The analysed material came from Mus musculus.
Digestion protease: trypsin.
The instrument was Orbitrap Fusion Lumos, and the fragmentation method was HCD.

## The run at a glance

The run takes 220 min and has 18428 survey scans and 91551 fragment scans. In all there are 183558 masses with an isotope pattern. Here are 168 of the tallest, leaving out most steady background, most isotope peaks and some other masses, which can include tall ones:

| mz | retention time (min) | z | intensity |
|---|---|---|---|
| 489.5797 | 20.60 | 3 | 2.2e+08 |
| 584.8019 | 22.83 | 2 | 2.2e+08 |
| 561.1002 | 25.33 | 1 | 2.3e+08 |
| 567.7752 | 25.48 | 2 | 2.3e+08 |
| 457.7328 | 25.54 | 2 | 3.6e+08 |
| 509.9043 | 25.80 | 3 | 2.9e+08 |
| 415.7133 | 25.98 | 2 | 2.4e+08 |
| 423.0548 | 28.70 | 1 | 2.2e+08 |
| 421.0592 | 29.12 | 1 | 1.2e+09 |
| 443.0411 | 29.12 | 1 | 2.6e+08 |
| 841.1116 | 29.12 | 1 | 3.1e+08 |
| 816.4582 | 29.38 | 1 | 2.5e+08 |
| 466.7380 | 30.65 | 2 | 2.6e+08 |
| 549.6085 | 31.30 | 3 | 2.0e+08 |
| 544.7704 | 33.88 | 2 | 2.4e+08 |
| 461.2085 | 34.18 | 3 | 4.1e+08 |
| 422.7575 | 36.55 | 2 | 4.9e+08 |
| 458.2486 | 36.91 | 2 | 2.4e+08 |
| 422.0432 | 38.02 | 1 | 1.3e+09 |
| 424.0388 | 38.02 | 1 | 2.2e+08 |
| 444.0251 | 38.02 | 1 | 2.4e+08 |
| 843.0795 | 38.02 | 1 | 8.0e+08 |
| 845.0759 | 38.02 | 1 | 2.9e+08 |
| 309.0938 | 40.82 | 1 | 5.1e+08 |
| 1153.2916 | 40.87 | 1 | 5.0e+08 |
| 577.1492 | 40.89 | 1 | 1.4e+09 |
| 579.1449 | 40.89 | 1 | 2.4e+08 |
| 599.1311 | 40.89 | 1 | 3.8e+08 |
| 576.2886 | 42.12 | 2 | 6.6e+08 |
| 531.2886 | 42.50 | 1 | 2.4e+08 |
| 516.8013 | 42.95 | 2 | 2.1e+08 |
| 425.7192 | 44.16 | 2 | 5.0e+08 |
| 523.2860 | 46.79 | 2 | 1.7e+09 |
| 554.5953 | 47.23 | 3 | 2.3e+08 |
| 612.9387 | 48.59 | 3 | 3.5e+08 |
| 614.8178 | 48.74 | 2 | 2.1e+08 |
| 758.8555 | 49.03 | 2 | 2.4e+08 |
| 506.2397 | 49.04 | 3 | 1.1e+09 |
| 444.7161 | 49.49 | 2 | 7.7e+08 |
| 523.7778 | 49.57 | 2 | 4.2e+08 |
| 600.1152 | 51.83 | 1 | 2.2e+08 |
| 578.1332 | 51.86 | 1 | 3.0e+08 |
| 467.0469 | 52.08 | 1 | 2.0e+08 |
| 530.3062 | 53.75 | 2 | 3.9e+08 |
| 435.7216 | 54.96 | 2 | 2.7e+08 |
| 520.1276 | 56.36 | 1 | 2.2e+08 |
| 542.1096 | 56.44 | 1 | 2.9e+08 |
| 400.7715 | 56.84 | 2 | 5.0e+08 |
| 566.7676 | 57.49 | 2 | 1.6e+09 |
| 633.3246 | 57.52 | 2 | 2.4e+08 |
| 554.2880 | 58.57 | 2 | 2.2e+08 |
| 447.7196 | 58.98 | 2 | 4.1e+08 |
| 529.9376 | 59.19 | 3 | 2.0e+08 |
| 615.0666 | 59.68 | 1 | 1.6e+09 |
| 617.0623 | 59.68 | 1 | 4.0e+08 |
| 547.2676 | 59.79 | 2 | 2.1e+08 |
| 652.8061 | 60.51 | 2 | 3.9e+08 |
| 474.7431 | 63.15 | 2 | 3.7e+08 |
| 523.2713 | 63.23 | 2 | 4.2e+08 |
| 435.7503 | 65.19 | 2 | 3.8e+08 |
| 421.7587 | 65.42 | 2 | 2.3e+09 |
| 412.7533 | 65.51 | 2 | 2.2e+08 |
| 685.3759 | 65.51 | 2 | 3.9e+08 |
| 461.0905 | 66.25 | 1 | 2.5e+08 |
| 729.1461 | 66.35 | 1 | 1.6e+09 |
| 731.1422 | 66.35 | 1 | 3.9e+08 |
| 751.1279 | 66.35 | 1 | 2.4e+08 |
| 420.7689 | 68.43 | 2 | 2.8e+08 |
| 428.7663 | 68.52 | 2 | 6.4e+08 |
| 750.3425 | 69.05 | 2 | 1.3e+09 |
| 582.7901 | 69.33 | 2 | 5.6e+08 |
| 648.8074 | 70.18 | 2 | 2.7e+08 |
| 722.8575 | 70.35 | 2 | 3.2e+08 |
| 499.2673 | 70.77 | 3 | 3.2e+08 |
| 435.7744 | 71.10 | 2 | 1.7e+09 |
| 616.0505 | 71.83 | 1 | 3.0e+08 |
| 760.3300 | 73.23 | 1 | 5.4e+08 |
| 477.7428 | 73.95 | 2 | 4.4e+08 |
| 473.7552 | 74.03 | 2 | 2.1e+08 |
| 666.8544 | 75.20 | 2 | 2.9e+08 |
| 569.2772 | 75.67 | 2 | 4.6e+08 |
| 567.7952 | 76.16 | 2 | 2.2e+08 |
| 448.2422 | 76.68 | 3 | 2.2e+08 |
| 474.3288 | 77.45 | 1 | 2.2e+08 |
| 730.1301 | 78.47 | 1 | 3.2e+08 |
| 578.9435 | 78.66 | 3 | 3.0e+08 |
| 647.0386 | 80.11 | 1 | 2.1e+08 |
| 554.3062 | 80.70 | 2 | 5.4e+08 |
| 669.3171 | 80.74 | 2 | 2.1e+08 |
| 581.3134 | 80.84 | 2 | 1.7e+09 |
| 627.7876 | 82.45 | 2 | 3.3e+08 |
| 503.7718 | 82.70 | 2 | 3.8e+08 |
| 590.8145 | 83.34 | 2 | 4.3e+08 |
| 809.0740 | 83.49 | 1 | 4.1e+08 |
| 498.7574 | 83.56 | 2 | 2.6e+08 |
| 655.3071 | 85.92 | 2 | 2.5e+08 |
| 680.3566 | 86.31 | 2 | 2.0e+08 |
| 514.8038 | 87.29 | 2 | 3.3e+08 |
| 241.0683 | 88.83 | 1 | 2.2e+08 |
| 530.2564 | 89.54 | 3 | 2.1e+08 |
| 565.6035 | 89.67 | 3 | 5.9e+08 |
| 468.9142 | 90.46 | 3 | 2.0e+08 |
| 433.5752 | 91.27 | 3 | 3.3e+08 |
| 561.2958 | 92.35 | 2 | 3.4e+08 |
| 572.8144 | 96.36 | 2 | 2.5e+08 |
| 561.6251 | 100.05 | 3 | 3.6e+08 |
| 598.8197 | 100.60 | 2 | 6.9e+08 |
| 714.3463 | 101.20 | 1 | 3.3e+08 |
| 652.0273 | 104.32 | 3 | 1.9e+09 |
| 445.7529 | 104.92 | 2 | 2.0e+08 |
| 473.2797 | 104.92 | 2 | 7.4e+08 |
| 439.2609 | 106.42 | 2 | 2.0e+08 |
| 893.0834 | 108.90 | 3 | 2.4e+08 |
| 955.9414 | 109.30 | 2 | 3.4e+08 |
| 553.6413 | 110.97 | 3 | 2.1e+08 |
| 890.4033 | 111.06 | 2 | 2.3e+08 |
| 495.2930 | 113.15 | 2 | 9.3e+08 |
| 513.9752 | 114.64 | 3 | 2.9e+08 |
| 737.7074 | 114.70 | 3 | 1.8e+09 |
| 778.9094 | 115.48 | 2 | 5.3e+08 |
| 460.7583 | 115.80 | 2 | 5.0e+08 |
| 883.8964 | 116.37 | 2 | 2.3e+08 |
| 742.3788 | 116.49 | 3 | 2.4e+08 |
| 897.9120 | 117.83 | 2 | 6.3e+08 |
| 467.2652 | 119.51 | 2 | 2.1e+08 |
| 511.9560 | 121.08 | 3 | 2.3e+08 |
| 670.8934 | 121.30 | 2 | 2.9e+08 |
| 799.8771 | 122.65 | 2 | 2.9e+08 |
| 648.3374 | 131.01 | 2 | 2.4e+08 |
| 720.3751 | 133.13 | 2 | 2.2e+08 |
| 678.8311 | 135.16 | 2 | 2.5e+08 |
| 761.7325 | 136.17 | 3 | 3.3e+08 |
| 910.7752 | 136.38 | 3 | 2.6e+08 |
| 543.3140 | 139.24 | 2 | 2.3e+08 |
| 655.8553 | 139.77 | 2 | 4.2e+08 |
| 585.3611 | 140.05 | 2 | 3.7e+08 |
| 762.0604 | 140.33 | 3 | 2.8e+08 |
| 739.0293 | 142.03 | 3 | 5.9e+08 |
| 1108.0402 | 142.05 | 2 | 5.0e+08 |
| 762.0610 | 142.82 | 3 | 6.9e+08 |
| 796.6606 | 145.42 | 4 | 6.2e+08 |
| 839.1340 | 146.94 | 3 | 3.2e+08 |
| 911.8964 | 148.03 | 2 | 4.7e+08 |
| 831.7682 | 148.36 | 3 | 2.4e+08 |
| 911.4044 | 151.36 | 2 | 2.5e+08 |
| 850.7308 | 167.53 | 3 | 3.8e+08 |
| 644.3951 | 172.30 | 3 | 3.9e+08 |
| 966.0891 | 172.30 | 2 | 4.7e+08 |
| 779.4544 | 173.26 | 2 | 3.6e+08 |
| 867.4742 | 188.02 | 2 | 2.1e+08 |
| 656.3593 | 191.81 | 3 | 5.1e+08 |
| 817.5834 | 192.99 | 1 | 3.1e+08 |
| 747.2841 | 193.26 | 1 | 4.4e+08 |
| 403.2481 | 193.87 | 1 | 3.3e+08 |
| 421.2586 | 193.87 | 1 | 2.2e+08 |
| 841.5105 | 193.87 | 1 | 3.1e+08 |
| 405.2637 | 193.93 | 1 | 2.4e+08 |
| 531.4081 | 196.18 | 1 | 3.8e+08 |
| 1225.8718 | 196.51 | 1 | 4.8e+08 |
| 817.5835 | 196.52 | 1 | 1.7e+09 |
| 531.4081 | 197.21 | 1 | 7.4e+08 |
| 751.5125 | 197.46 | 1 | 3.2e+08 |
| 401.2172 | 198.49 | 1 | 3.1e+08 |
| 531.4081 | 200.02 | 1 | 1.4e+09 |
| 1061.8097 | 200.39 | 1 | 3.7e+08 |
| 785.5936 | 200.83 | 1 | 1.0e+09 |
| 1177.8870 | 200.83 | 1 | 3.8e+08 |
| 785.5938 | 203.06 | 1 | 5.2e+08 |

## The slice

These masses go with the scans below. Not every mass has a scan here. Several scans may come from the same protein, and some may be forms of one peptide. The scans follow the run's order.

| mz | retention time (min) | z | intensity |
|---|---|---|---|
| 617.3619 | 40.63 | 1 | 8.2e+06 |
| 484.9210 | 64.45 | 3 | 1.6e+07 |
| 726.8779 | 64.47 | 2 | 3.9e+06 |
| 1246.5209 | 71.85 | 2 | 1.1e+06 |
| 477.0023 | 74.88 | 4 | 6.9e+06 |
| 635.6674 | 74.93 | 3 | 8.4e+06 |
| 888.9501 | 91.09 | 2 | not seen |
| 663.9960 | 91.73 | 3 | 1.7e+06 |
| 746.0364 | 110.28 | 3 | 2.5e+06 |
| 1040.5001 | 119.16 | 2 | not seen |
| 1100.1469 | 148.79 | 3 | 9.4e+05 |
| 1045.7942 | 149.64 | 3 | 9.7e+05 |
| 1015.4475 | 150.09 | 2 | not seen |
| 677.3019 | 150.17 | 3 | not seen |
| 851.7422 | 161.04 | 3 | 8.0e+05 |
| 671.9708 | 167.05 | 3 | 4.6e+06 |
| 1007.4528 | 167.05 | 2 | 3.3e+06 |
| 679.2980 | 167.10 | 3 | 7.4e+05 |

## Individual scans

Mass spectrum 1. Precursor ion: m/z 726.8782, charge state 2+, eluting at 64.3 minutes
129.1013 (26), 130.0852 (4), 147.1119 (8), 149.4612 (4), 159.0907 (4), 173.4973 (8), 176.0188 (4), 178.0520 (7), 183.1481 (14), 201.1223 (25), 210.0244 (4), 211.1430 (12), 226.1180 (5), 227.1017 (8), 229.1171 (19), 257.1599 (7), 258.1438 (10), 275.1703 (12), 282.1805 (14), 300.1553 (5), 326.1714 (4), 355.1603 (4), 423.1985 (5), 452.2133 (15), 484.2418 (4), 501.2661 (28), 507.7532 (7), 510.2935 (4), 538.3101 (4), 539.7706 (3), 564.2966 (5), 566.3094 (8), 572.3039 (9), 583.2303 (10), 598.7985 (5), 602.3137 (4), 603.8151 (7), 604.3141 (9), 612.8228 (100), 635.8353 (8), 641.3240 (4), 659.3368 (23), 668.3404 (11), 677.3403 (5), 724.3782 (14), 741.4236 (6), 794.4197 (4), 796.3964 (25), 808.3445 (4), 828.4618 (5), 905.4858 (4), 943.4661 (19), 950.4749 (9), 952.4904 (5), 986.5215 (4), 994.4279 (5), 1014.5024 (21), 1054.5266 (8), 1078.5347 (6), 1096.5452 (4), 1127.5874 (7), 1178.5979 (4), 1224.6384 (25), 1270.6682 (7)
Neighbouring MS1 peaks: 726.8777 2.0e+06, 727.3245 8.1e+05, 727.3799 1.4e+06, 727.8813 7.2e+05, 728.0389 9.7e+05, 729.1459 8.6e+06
Ions assigned: 129.1013 y1-H2O, 130.0852 y1-NH3, 147.1119 y1, 183.1481 int PL-CO, 201.1223 a2, 211.1430 int PL, 227.1017 int EP, 229.1171 b2, 257.1599 y2-H2O, 258.1438 y2-NH3, 275.1703 y2, 282.1805 int PLA, 326.1714 b3, 355.1603 int PEQ, 484.2418 y4-NH3, 501.2661 y4, 507.7532 y9++, 510.2935 b5, 564.2966 y10++, 566.3094 int PLAFH, 602.3137 y5, 603.8151 y11-H2O++, 604.3141 y11-NH3++, 612.8228 y11++, 641.3240 y6-H2O, 659.3368 y6, 668.3404 y12-H2O++, 677.3403 y12++, 794.4197 b7, 796.3964 y7, 943.4661 y8, 952.4904 b9, 1014.5024 y9, 1127.5874 y10, 1224.6384 y11
Candidate: VEPLAFHGTPEQK
Confidence: almost certain, 99%
From: Beta-hexosaminidase subunit alpha (Hexa, P29416)

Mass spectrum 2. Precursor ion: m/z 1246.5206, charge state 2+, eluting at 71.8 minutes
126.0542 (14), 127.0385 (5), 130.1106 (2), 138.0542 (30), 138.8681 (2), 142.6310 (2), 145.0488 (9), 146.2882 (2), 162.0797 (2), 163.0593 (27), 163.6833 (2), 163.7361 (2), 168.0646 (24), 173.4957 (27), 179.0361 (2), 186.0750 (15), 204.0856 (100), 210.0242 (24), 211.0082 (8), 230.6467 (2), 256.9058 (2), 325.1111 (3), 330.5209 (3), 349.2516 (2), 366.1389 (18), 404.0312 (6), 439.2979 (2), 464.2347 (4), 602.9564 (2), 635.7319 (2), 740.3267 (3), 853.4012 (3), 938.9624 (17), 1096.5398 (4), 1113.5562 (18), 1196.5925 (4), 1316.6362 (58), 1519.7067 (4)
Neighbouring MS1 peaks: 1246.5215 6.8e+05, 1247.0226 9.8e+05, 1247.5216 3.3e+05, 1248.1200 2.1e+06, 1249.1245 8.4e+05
Ions assigned: 138.0542 ox HexNAc fragment, 168.0646 ox HexNAc-2H2O, 186.0750 ox HexNAc-H2O, 204.0856 ox HexNAc, 366.1389 ox HexHexNAc, 740.3267 b7, 853.4012 b8, 1113.5562 Y0, 1316.6362 Y1, 1519.7067 Y2
Candidate: SAEGTFFIN[+1378.4757]K
Confidence: highly likely, 90%
From: Beta-hexosaminidase subunit alpha (Hexa, P29416)

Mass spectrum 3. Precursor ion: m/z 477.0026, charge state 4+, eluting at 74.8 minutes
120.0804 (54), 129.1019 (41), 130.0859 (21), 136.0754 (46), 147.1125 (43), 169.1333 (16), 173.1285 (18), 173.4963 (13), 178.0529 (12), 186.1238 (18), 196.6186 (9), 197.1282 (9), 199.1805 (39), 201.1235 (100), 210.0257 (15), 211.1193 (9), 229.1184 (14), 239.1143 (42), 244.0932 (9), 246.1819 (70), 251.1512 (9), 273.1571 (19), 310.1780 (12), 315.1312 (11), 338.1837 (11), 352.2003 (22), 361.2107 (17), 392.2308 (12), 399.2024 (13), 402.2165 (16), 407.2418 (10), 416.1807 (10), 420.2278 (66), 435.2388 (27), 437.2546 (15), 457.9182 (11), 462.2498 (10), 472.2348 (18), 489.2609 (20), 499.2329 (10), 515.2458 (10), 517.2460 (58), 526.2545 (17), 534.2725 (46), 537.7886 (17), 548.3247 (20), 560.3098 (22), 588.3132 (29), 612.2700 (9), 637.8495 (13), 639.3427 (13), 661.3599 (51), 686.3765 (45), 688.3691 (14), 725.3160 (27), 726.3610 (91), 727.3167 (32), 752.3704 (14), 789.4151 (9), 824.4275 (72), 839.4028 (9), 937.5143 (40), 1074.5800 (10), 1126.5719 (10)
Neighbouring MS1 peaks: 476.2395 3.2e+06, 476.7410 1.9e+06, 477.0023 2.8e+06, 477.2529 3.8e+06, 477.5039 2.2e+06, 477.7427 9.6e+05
Ions assigned: 120.0804 imm. F, 129.1019 y1-H2O, 130.0859 y1-NH3, 136.0754 imm. Y, 147.1125 y1, 173.1285 int VT-CO, 186.1238 b2, 201.1235 int VT, 211.1193 int TH-CO, 239.1143 int TH, 244.0932 int QD, 246.1819 y2, 251.1512 int HI, 273.1571 b3, 315.1312 int AQD, 338.1837 int VTH, 352.2003 int THI, 361.2107 y3, 392.2308 a4, 402.2165 b4-H2O, 416.1807 int TAQD, 420.2278 b4, 435.2388 int PVTH, 457.9182 y12+++, 472.2348 y4-NH3, 489.2609 y4, 517.2460 b5-NH3, 534.2725 b5, 537.7886 y9++, 548.3247 int PVTHI, 560.3098 y5, 588.3132 y10++, 637.8495 y11++, 661.3599 y6, 686.3765 y12++, 824.4275 y7, 937.5143 y8, 1074.5800 y9
Candidate: KGSFNPVTHIYTAQDVK
Confidence: almost certain, 99%
From: Beta-hexosaminidase subunit alpha (Hexa, P29416)

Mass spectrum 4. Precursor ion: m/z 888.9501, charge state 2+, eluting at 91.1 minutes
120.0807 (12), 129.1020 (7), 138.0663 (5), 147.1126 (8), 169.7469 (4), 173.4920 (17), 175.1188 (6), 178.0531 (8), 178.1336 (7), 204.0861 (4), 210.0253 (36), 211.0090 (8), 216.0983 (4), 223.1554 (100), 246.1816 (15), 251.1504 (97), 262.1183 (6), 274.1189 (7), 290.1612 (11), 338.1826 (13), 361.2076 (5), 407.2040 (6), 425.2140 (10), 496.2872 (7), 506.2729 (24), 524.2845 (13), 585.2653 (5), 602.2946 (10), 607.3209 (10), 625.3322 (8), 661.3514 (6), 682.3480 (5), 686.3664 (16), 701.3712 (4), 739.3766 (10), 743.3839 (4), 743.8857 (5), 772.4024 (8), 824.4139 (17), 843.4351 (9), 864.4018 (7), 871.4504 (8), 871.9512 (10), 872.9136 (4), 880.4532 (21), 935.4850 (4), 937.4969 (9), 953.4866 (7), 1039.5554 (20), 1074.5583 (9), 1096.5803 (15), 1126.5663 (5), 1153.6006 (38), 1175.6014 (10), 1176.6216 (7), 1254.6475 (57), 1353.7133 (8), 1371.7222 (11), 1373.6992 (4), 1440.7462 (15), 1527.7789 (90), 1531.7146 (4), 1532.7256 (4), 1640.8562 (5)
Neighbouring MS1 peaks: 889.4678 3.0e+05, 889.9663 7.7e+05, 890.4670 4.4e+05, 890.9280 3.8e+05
Against scan 3, this peptide measures about 128.10 Da lighter. Recurring here: that scan's y1, y2, y3, y6, y7, y8, y9 and y12++.
Ions assigned: 120.0807 imm. F, 129.1020 y1-H2O, 147.1126 y1, 246.1816 y2, 274.1189 b3-H2O, 361.2076 y3, 585.2653 b6-NH3, 602.2946 b6, 661.3514 y6, 686.3664 y12++, 743.3839 y13++, 743.8857 y13++ M+1, 824.4139 y7, 937.4969 y8, 953.4866 b9, 1074.5583 y9, 1175.6014 y10, 1353.7133 y12-H2O, 1371.7222 y12, 1531.7146 b14, 1532.7256 b14 M+1
Candidate: GSFNPVTHIYTAQDVK
Confidence: almost certain, 99%
From: Beta-hexosaminidase subunit alpha (Hexa, P29416)
Likely also present: HISSVTGGPVAAVTYYR/2 at m/z 889.47, with 175.1188 y1, 251.1504 b2, 338.1826 b3, 425.2140 b4, 524.2845 b5, 625.3322 b6, 682.3480 b7, 739.3766 b8, 772.4024 y6, 843.4351 y7, 1039.5554 y9, 1096.5803 y10, 1153.6006 y11, 1254.6475 y12, 1440.7462 b15, 1527.7789 y15, 1640.8562 y16

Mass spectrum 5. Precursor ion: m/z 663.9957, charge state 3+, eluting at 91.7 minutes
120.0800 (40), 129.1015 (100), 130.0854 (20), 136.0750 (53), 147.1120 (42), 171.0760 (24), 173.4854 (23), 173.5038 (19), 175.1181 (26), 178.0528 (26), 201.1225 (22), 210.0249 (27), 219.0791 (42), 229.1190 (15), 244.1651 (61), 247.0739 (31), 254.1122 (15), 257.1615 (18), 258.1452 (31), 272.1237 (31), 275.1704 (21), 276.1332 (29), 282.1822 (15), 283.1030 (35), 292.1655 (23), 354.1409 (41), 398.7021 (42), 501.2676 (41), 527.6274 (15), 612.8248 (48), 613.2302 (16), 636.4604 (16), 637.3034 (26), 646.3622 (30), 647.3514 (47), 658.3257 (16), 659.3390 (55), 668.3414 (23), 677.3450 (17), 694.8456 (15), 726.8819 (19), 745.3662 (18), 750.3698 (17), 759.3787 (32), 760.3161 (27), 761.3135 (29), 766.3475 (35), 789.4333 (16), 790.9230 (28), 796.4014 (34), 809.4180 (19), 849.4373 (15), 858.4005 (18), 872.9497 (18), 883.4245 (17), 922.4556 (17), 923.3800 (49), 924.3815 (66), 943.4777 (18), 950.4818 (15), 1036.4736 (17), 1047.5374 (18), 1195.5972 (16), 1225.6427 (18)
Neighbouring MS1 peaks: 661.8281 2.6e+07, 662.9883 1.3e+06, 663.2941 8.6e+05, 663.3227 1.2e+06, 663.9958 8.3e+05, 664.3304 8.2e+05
Compared with scan 1, this peptide measures about 537.22 Da heavier. The peaks in common include scan 1's y1, y2, y4, y6, y7, y8, y11++ and y12++. Moved by the same mass: scan 1's b2 to 766.3475 (b6 here), b5 to 1047.5374 (b9 here).
Ions assigned: 120.0800 imm. F, 129.1015 y1-H2O, 130.0854 y1-NH3, 136.0750 imm. Y, 147.1120 y1, 201.1225 int VE-CO, 219.0791 a2, 229.1190 int VE, 247.0739 b2, 257.1615 y2-H2O, 258.1452 y2-NH3, 275.1704 y2, 282.1822 int PLA, 292.1655 int YK, 398.7021 y7++, 501.2676 y4, 612.8248 y11++, 637.3034 b5, 658.3257 parent-NH3+++, 659.3390 y6, 668.3414 y12-H2O++, 677.3450 y12++, 694.8456 b12++, 726.8819 y13++, 745.3662 b13++, 766.3475 b6, 790.9230 y14++, 796.4014 y7, 858.4005 b15++, 922.4556 b16++, 943.4777 y8, 1047.5374 b9
Candidate: DMYKVEPLAFHGTPEQK
Confidence: almost certain, 99%
From: Beta-hexosaminidase subunit alpha (Hexa, P29416)

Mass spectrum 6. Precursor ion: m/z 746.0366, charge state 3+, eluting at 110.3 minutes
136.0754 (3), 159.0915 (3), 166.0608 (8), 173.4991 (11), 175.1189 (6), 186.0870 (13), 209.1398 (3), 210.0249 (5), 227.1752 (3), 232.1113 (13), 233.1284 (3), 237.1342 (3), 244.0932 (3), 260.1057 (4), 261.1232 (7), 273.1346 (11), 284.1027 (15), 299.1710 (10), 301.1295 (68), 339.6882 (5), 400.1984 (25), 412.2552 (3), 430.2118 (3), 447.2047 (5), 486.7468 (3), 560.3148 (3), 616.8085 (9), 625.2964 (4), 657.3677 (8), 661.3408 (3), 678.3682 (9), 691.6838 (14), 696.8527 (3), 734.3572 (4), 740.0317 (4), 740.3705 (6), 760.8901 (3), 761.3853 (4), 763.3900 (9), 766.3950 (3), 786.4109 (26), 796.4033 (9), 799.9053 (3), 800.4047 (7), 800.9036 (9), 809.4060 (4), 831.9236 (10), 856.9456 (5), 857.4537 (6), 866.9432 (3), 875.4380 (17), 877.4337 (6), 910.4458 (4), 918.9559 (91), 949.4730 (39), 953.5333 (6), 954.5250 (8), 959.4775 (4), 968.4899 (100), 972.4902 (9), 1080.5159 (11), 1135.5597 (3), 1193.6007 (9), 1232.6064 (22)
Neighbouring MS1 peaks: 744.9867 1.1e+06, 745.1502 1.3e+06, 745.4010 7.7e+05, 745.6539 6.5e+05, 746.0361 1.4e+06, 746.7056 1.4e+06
Ions assigned: 136.0754 imm. Y, 175.1189 y1, 209.1398 int HV-CO, 232.1113 int C[+57.0215]V-CO, 237.1342 int HV, 260.1057 int C[+57.0215]V, 273.1346 a2, 301.1295 b2, 339.6882 y5++, 400.1984 b3, 661.3408 y11++, 678.3682 y5, 691.6838 y19+++, 696.8527 y12++, 740.0317 parent-H2O+++, 740.3705 parent-H2O+++ M+1, 760.8901 y13++, 761.3853 y13++ M+1, 796.4033 y14++, 831.9236 y15++, 875.4380 y16++, 910.4458 y17-NH3++, 918.9559 y17++, 959.4775 y18-H2O++, 968.4899 y18++
Candidate: YHVSSAAQAGC[+57.0215]VVLDEAFRR
Confidence: almost certain, 99%
From: Beta-hexosaminidase subunit alpha (Hexa, P29416)
Likely also present: GQILMPNIGYGSNK/2 at m/z 746.39, with 186.0870 b2, 299.1710 b3, 412.2552 b4, 625.2964 y6, 949.4730 y9, 1080.5159 y10, 1193.6007 y11

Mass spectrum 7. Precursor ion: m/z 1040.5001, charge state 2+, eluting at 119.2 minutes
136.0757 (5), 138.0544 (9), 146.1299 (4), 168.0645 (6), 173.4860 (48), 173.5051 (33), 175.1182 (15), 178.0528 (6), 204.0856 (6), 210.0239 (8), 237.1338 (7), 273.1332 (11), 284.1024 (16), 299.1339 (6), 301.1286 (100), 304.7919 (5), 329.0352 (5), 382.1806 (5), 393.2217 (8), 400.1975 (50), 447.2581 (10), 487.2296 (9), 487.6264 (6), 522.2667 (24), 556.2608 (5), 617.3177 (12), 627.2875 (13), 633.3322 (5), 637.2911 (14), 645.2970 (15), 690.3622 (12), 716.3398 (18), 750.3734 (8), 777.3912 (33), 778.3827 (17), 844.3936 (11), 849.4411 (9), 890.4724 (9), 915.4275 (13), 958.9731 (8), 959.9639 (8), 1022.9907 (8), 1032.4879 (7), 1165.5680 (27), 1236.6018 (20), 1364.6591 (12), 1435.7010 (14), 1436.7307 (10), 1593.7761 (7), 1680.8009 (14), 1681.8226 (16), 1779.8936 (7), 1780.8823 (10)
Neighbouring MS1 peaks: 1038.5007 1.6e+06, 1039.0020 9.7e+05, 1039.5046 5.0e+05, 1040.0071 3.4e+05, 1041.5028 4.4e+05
Relative to scan 6, this peptide measures about 156.10 Da lighter. The peaks in common include that scan's b2, b3 and y1. Shifted by that mass: scan 6's y5 to 522.2667 (y4 here).
Ions assigned: 136.0757 imm. Y, 175.1182 y1, 237.1338 int HV, 273.1332 a2, 301.1286 b2, 382.1806 b3-H2O, 393.2217 y3, 400.1975 b3, 487.2296 b4, 522.2667 y4, 627.2875 b6-H2O, 637.2911 y5, 645.2970 b6, 716.3398 b7, 750.3734 y6, 844.3936 b8, 849.4411 y7, 915.4275 b9, 958.9731 y18++, 1165.5680 y10, 1236.6018 y11, 1364.6591 y12, 1435.7010 y13, 1593.7761 y15, 1680.8009 y16
Candidate: YHVSSAAQAGC[+57.0215]VVLDEAFR
Confidence: almost certain, 99%
From: Beta-hexosaminidase subunit alpha (Hexa, P29416)

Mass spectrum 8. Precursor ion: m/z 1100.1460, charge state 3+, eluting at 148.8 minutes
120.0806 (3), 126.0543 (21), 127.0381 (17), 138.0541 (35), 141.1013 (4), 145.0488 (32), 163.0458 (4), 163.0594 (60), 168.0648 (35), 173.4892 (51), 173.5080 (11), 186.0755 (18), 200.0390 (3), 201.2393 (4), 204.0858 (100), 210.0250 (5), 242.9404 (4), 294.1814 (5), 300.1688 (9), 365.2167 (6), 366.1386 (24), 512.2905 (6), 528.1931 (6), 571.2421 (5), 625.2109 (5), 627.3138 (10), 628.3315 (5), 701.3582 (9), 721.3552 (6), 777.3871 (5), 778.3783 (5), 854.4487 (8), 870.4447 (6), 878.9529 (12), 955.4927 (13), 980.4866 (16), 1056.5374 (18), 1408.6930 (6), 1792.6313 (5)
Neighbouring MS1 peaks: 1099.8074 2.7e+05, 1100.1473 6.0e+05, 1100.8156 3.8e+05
Ions assigned: 120.0806 imm. F, 138.0541 ox HexNAc fragment, 168.0648 ox HexNAc-2H2O, 186.0755 ox HexNAc-H2O, 204.0858 ox HexNAc, 294.1814 y2, 300.1688 b2, 365.2167 y3, 366.1386 ox HexHexNAc, 512.2905 y4, 528.1931 ox Hex2HexNAc, 571.2421 b5-NH3, 627.3138 y5, 701.3582 b6, 854.4487 y7, 878.9529 Y0++, 955.4927 y8, 980.4866 Y1++, 1056.5374 y9
Candidate: LWSSN[+1540.5285]LTTNIDFAFK picked at isotope +1
Confidence: highly likely, 90%
From: Beta-hexosaminidase subunit alpha (Hexa, P29416)

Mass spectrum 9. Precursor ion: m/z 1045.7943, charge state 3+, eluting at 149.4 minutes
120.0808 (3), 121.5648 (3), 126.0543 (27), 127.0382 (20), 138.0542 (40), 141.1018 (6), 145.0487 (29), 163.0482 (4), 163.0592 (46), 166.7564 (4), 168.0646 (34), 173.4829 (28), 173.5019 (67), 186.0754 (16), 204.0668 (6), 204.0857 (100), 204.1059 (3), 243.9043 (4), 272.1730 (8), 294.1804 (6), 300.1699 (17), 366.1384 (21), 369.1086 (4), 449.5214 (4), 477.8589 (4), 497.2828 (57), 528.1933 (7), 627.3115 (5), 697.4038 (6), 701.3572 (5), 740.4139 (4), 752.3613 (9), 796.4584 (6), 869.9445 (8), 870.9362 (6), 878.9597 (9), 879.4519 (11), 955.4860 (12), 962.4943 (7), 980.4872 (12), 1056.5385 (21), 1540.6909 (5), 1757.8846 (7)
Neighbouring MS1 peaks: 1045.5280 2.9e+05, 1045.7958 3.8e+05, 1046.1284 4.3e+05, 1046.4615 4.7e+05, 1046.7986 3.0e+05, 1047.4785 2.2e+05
Ions assigned: none made
Candidate: unassigned

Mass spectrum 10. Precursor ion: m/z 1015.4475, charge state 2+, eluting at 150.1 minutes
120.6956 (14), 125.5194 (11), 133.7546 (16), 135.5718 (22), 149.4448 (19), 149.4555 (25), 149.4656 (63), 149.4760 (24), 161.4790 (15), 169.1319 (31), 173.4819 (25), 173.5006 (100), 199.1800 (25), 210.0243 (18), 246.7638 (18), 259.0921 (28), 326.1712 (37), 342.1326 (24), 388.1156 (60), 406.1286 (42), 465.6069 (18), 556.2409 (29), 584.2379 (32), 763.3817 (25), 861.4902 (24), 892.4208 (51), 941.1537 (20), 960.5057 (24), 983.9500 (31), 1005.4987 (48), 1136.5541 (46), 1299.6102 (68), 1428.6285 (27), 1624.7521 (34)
Ions assigned: 259.0921 b2, 326.1712 int PVE, 342.1326 b3-CH4SO, 388.1156 b3-H2O, 406.1286 b3, 584.2379 b5-H2O, 763.3817 y6, 892.4208 y7, 1005.4987 y8, 1136.5541 y9, 1299.6102 y10, 1428.6285 y11, 1624.7521 y13
Candidate: EEM[+15.9949]PVEYMLEMQDITR
Confidence: almost certain, 99%
From: Beta-hexosaminidase subunit alpha (Hexa, P29416)

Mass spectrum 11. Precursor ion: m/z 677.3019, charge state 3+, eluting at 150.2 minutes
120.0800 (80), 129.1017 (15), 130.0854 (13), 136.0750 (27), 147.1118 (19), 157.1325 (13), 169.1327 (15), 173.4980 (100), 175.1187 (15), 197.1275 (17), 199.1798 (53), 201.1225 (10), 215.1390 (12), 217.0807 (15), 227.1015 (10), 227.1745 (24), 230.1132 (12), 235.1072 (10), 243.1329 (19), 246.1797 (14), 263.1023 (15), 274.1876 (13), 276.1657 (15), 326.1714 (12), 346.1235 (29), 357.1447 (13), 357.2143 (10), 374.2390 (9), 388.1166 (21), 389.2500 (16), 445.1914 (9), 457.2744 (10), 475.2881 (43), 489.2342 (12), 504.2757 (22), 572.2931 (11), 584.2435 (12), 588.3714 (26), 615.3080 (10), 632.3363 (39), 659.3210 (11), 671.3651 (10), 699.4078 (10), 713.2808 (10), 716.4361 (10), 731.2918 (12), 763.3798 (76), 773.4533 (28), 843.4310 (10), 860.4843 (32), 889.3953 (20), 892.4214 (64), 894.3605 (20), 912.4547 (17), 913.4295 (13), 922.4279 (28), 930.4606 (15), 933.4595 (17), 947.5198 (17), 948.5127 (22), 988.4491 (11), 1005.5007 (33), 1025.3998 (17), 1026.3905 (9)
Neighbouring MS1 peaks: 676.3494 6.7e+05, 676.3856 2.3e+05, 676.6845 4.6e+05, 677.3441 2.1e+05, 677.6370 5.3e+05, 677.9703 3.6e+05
The same neutral mass as scan 10, at another charge and at about the same time. Shared peaks include scan 10's y6, y7 and y8.
Ions assigned: 136.0750 imm. Y, 175.1187 y1, 276.1657 y2, 326.1714 int PVE, 388.1166 b3-H2O, 389.2500 y3, 489.2342 int PVEY, 504.2757 y4, 584.2435 b5-H2O, 615.3080 y5-NH3, 632.3363 y5, 713.2808 b6-H2O, 731.2918 b6, 763.3798 y6, 892.4214 y7, 894.3605 b7, 1005.5007 y8, 1025.3998 b8
Candidate: EEM[+15.9949]PVEYMLEMQDITR
Confidence: almost certain, 99%
From: Beta-hexosaminidase subunit alpha (Hexa, P29416)
Likely also present: LLSEEVFDFSSGQITQVK/3 at m/z 676.35, with 147.1118 y1, 227.1745 b2, 246.1797 y2, 374.2390 y3, 475.2881 y4, 572.2931 b5, 588.3714 y5, 671.3651 b6, 773.4533 y7, 860.4843 y8, 933.4595 b8, 947.5198 y9

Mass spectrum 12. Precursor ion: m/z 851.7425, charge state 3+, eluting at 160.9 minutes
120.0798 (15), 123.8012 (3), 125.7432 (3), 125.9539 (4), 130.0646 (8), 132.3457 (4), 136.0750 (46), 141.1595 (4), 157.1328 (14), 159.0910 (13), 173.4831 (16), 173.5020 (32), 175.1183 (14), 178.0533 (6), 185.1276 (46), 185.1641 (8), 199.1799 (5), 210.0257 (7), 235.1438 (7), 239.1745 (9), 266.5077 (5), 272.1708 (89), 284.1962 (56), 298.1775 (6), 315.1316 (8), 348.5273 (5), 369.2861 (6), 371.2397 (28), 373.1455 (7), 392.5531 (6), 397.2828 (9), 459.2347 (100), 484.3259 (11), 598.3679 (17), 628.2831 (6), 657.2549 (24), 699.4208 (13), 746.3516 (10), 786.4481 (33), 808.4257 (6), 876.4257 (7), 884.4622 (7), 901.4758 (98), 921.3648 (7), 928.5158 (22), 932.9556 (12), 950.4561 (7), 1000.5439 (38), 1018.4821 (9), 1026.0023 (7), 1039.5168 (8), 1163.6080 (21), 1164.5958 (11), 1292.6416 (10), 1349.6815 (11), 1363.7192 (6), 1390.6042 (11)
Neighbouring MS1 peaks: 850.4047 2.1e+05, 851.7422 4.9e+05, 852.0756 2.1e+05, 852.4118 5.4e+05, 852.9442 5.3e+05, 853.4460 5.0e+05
Ions assigned: 136.0750 imm. Y, 157.1328 a2, 159.0910 imm. W, 175.1183 y1, 185.1276 b2, 272.1708 y2, 284.1962 b3, 315.1316 int GGEA, 369.2861 a4, 371.2397 y3, 397.2828 b4, 484.3259 y4, 598.3679 y5, 699.4208 y6, 786.4481 y7, 884.4622 y8-NH3, 901.4758 y8, 1000.5439 y9, 1018.4821 b10, 1163.6080 y10, 1292.6416 y11, 1349.6815 y12, 1390.6042 b13
Candidate: ALVIGGEAC[+57.0215]M[+15.9949]WGEYVDSTNLVPR
Confidence: almost certain, 99%
From: Beta-hexosaminidase subunit alpha (Hexa, P29416)

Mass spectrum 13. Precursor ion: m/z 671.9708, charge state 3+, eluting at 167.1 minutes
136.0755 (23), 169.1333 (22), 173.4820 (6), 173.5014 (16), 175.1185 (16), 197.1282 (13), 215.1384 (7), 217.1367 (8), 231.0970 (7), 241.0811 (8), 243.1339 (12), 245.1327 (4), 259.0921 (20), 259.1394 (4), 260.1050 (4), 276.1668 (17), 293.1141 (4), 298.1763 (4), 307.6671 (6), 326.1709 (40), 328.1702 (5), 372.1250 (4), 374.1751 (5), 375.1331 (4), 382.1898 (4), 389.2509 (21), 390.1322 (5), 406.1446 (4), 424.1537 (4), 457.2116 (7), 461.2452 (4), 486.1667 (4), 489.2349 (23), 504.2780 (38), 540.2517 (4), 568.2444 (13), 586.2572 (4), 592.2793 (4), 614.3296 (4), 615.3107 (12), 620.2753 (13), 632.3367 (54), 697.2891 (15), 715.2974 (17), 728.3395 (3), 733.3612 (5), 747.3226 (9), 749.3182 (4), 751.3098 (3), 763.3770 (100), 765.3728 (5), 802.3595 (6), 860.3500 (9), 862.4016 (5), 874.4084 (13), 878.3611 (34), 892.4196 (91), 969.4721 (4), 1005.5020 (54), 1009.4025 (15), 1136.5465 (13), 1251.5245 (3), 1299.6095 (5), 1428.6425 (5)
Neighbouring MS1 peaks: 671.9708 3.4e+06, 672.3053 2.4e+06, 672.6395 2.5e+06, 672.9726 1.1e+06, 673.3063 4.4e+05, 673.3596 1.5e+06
Against scan 10, the neutral mass is about 15.99 Da lighter. The peaks in common include that scan's b2, y6, y7, y8, y9, y10 and y11. Shifted by that mass: scan 10's b3 to 390.1322.
Ions assigned: 136.0755 imm. Y, 169.1333 int PV-CO, 175.1185 y1, 197.1282 int PV, 215.1384 int IT, 217.1367 int ML-CO, 231.0970 a2, 241.0811 b2-H2O, 243.1339 int LE, 245.1327 int ML, 259.0921 b2, 259.1394 y2-NH3, 260.1050 int MQ, 276.1668 y2, 293.1141 int EY, 307.6671 y5-H2O++, 326.1709 int PVE, 328.1702 int MPV, 372.1250 b3-H2O, 374.1751 int MLE, 375.1331 int MQD, 382.1898 y6++, 389.2509 y3, 390.1322 b3, 406.1446 int EYM-H2O, 424.1537 int EYM, 457.2116 int EMPV, 489.2349 int PVEY, 504.2780 y4, 568.2444 b5-H2O, 586.2572 b5, 614.3296 y5-H2O, 615.3107 y5-NH3, 620.2753 int PVEYM, 632.3367 y5, 697.2891 b6-H2O, 715.2974 b6, 733.3612 int PVEYML, 763.3770 y6, 860.3500 b7-H2O, 874.4084 y7-H2O, 878.3611 b7, 892.4196 y7, 1005.5020 y8, 1009.4025 b8, 1136.5465 y9, 1251.5245 b10, 1299.6095 y10, 1428.6425 y11
Candidate: EEMPVEYMLEMQDITR
Confidence: almost certain, 99%
From: Beta-hexosaminidase subunit alpha (Hexa, P29416)

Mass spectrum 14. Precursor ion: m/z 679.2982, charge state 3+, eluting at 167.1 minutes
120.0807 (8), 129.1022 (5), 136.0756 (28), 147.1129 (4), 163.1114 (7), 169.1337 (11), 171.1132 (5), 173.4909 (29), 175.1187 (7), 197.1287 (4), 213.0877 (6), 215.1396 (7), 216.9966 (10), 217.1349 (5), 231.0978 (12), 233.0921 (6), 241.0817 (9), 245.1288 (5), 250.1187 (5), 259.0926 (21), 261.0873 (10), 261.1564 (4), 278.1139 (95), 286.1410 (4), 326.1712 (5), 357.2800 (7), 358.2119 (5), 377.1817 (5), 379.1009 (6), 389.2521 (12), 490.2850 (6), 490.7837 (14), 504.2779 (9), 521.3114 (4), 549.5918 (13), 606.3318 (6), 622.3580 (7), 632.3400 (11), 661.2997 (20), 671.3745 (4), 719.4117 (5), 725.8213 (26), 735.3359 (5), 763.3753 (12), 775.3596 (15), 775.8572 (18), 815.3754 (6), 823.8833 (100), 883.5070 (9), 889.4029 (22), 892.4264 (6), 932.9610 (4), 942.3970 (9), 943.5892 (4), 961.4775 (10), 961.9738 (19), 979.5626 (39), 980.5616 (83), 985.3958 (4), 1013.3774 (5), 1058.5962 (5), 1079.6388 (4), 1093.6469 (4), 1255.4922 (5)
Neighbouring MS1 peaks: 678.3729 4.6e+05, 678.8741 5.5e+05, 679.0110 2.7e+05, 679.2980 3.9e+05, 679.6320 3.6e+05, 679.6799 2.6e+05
Compared with scan 13, this peptide measures about 21.98 Da heavier. The peaks in common include scan 13's b2, y1, y3, y4, y5 and y6.
Ions assigned: 136.0756 imm. Y, 175.1187 y1, 231.0978 a2, 241.0817 b2-H2O, 259.0926 b2, 326.1712 int PVE, 389.2521 y3, 504.2779 y4, 549.5918 y13+++, 632.3400 y5, 661.2997 y10++, 725.8213 y11++, 763.3753 y6, 775.3596 y12++, 775.8572 y12++ M+1, 815.3754 y13-NH3++, 823.8833 y13++, 889.4029 y14++, 1255.4922 b10-H2O
Candidate: EEMPVEYMLEMQDITR plus a sodium ion in place of a proton (+21.982 Da), site not determined
Confidence: highly likely, 90%
From: Beta-hexosaminidase subunit alpha (Hexa, P29416)

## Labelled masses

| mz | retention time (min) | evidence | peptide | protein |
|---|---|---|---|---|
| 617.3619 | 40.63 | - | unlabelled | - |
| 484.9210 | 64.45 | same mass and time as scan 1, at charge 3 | VEPLAFHGTPEQK | Hexa |
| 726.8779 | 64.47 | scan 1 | VEPLAFHGTPEQK | Hexa |
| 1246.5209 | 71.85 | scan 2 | SAEGTFFIN[+1378.4757]K | Hexa |
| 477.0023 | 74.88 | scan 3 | KGSFNPVTHIYTAQDVK | Hexa |
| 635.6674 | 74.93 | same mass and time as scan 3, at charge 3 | KGSFNPVTHIYTAQDVK | Hexa |
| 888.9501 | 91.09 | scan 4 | GSFNPVTHIYTAQDVK | Hexa |
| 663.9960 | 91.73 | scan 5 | DMYKVEPLAFHGTPEQK | Hexa |
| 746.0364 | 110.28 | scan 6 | YHVSSAAQAGC[+57.0215]VVLDEAFRR | Hexa |
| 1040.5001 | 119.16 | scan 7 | YHVSSAAQAGC[+57.0215]VVLDEAFR | Hexa |
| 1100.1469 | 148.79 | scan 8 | LWSSN[+1540.5285]LTTNIDFAFK picked at isotope +1 | Hexa |
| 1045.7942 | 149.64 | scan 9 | unlabelled | - |
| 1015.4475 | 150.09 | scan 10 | EEM[+15.9949]PVEYMLEMQDITR | Hexa |
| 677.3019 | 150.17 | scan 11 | EEM[+15.9949]PVEYMLEMQDITR | Hexa |
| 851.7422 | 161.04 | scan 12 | ALVIGGEAC[+57.0215]M[+15.9949]WGEYVDSTNLVPR | Hexa |
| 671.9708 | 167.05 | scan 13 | EEMPVEYMLEMQDITR | Hexa |
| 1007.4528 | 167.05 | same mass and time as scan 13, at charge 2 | EEMPVEYMLEMQDITR | Hexa |
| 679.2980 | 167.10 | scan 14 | EEMPVEYMLEMQDITR plus a sodium ion in place of a proton (+21.982 Da), site not determined | Hexa |

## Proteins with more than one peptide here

- Scans 1, 2, 3, 4, 5, 6, 7, 8, 10, 11, 12, 13 and 14: 10 peptides of Beta-hexosaminidase subunit alpha (Hexa, P29416). These scans cover residues 48-67, 149-158, 224-240, 393-408, 432-471 and 483-497 of its 528 residues.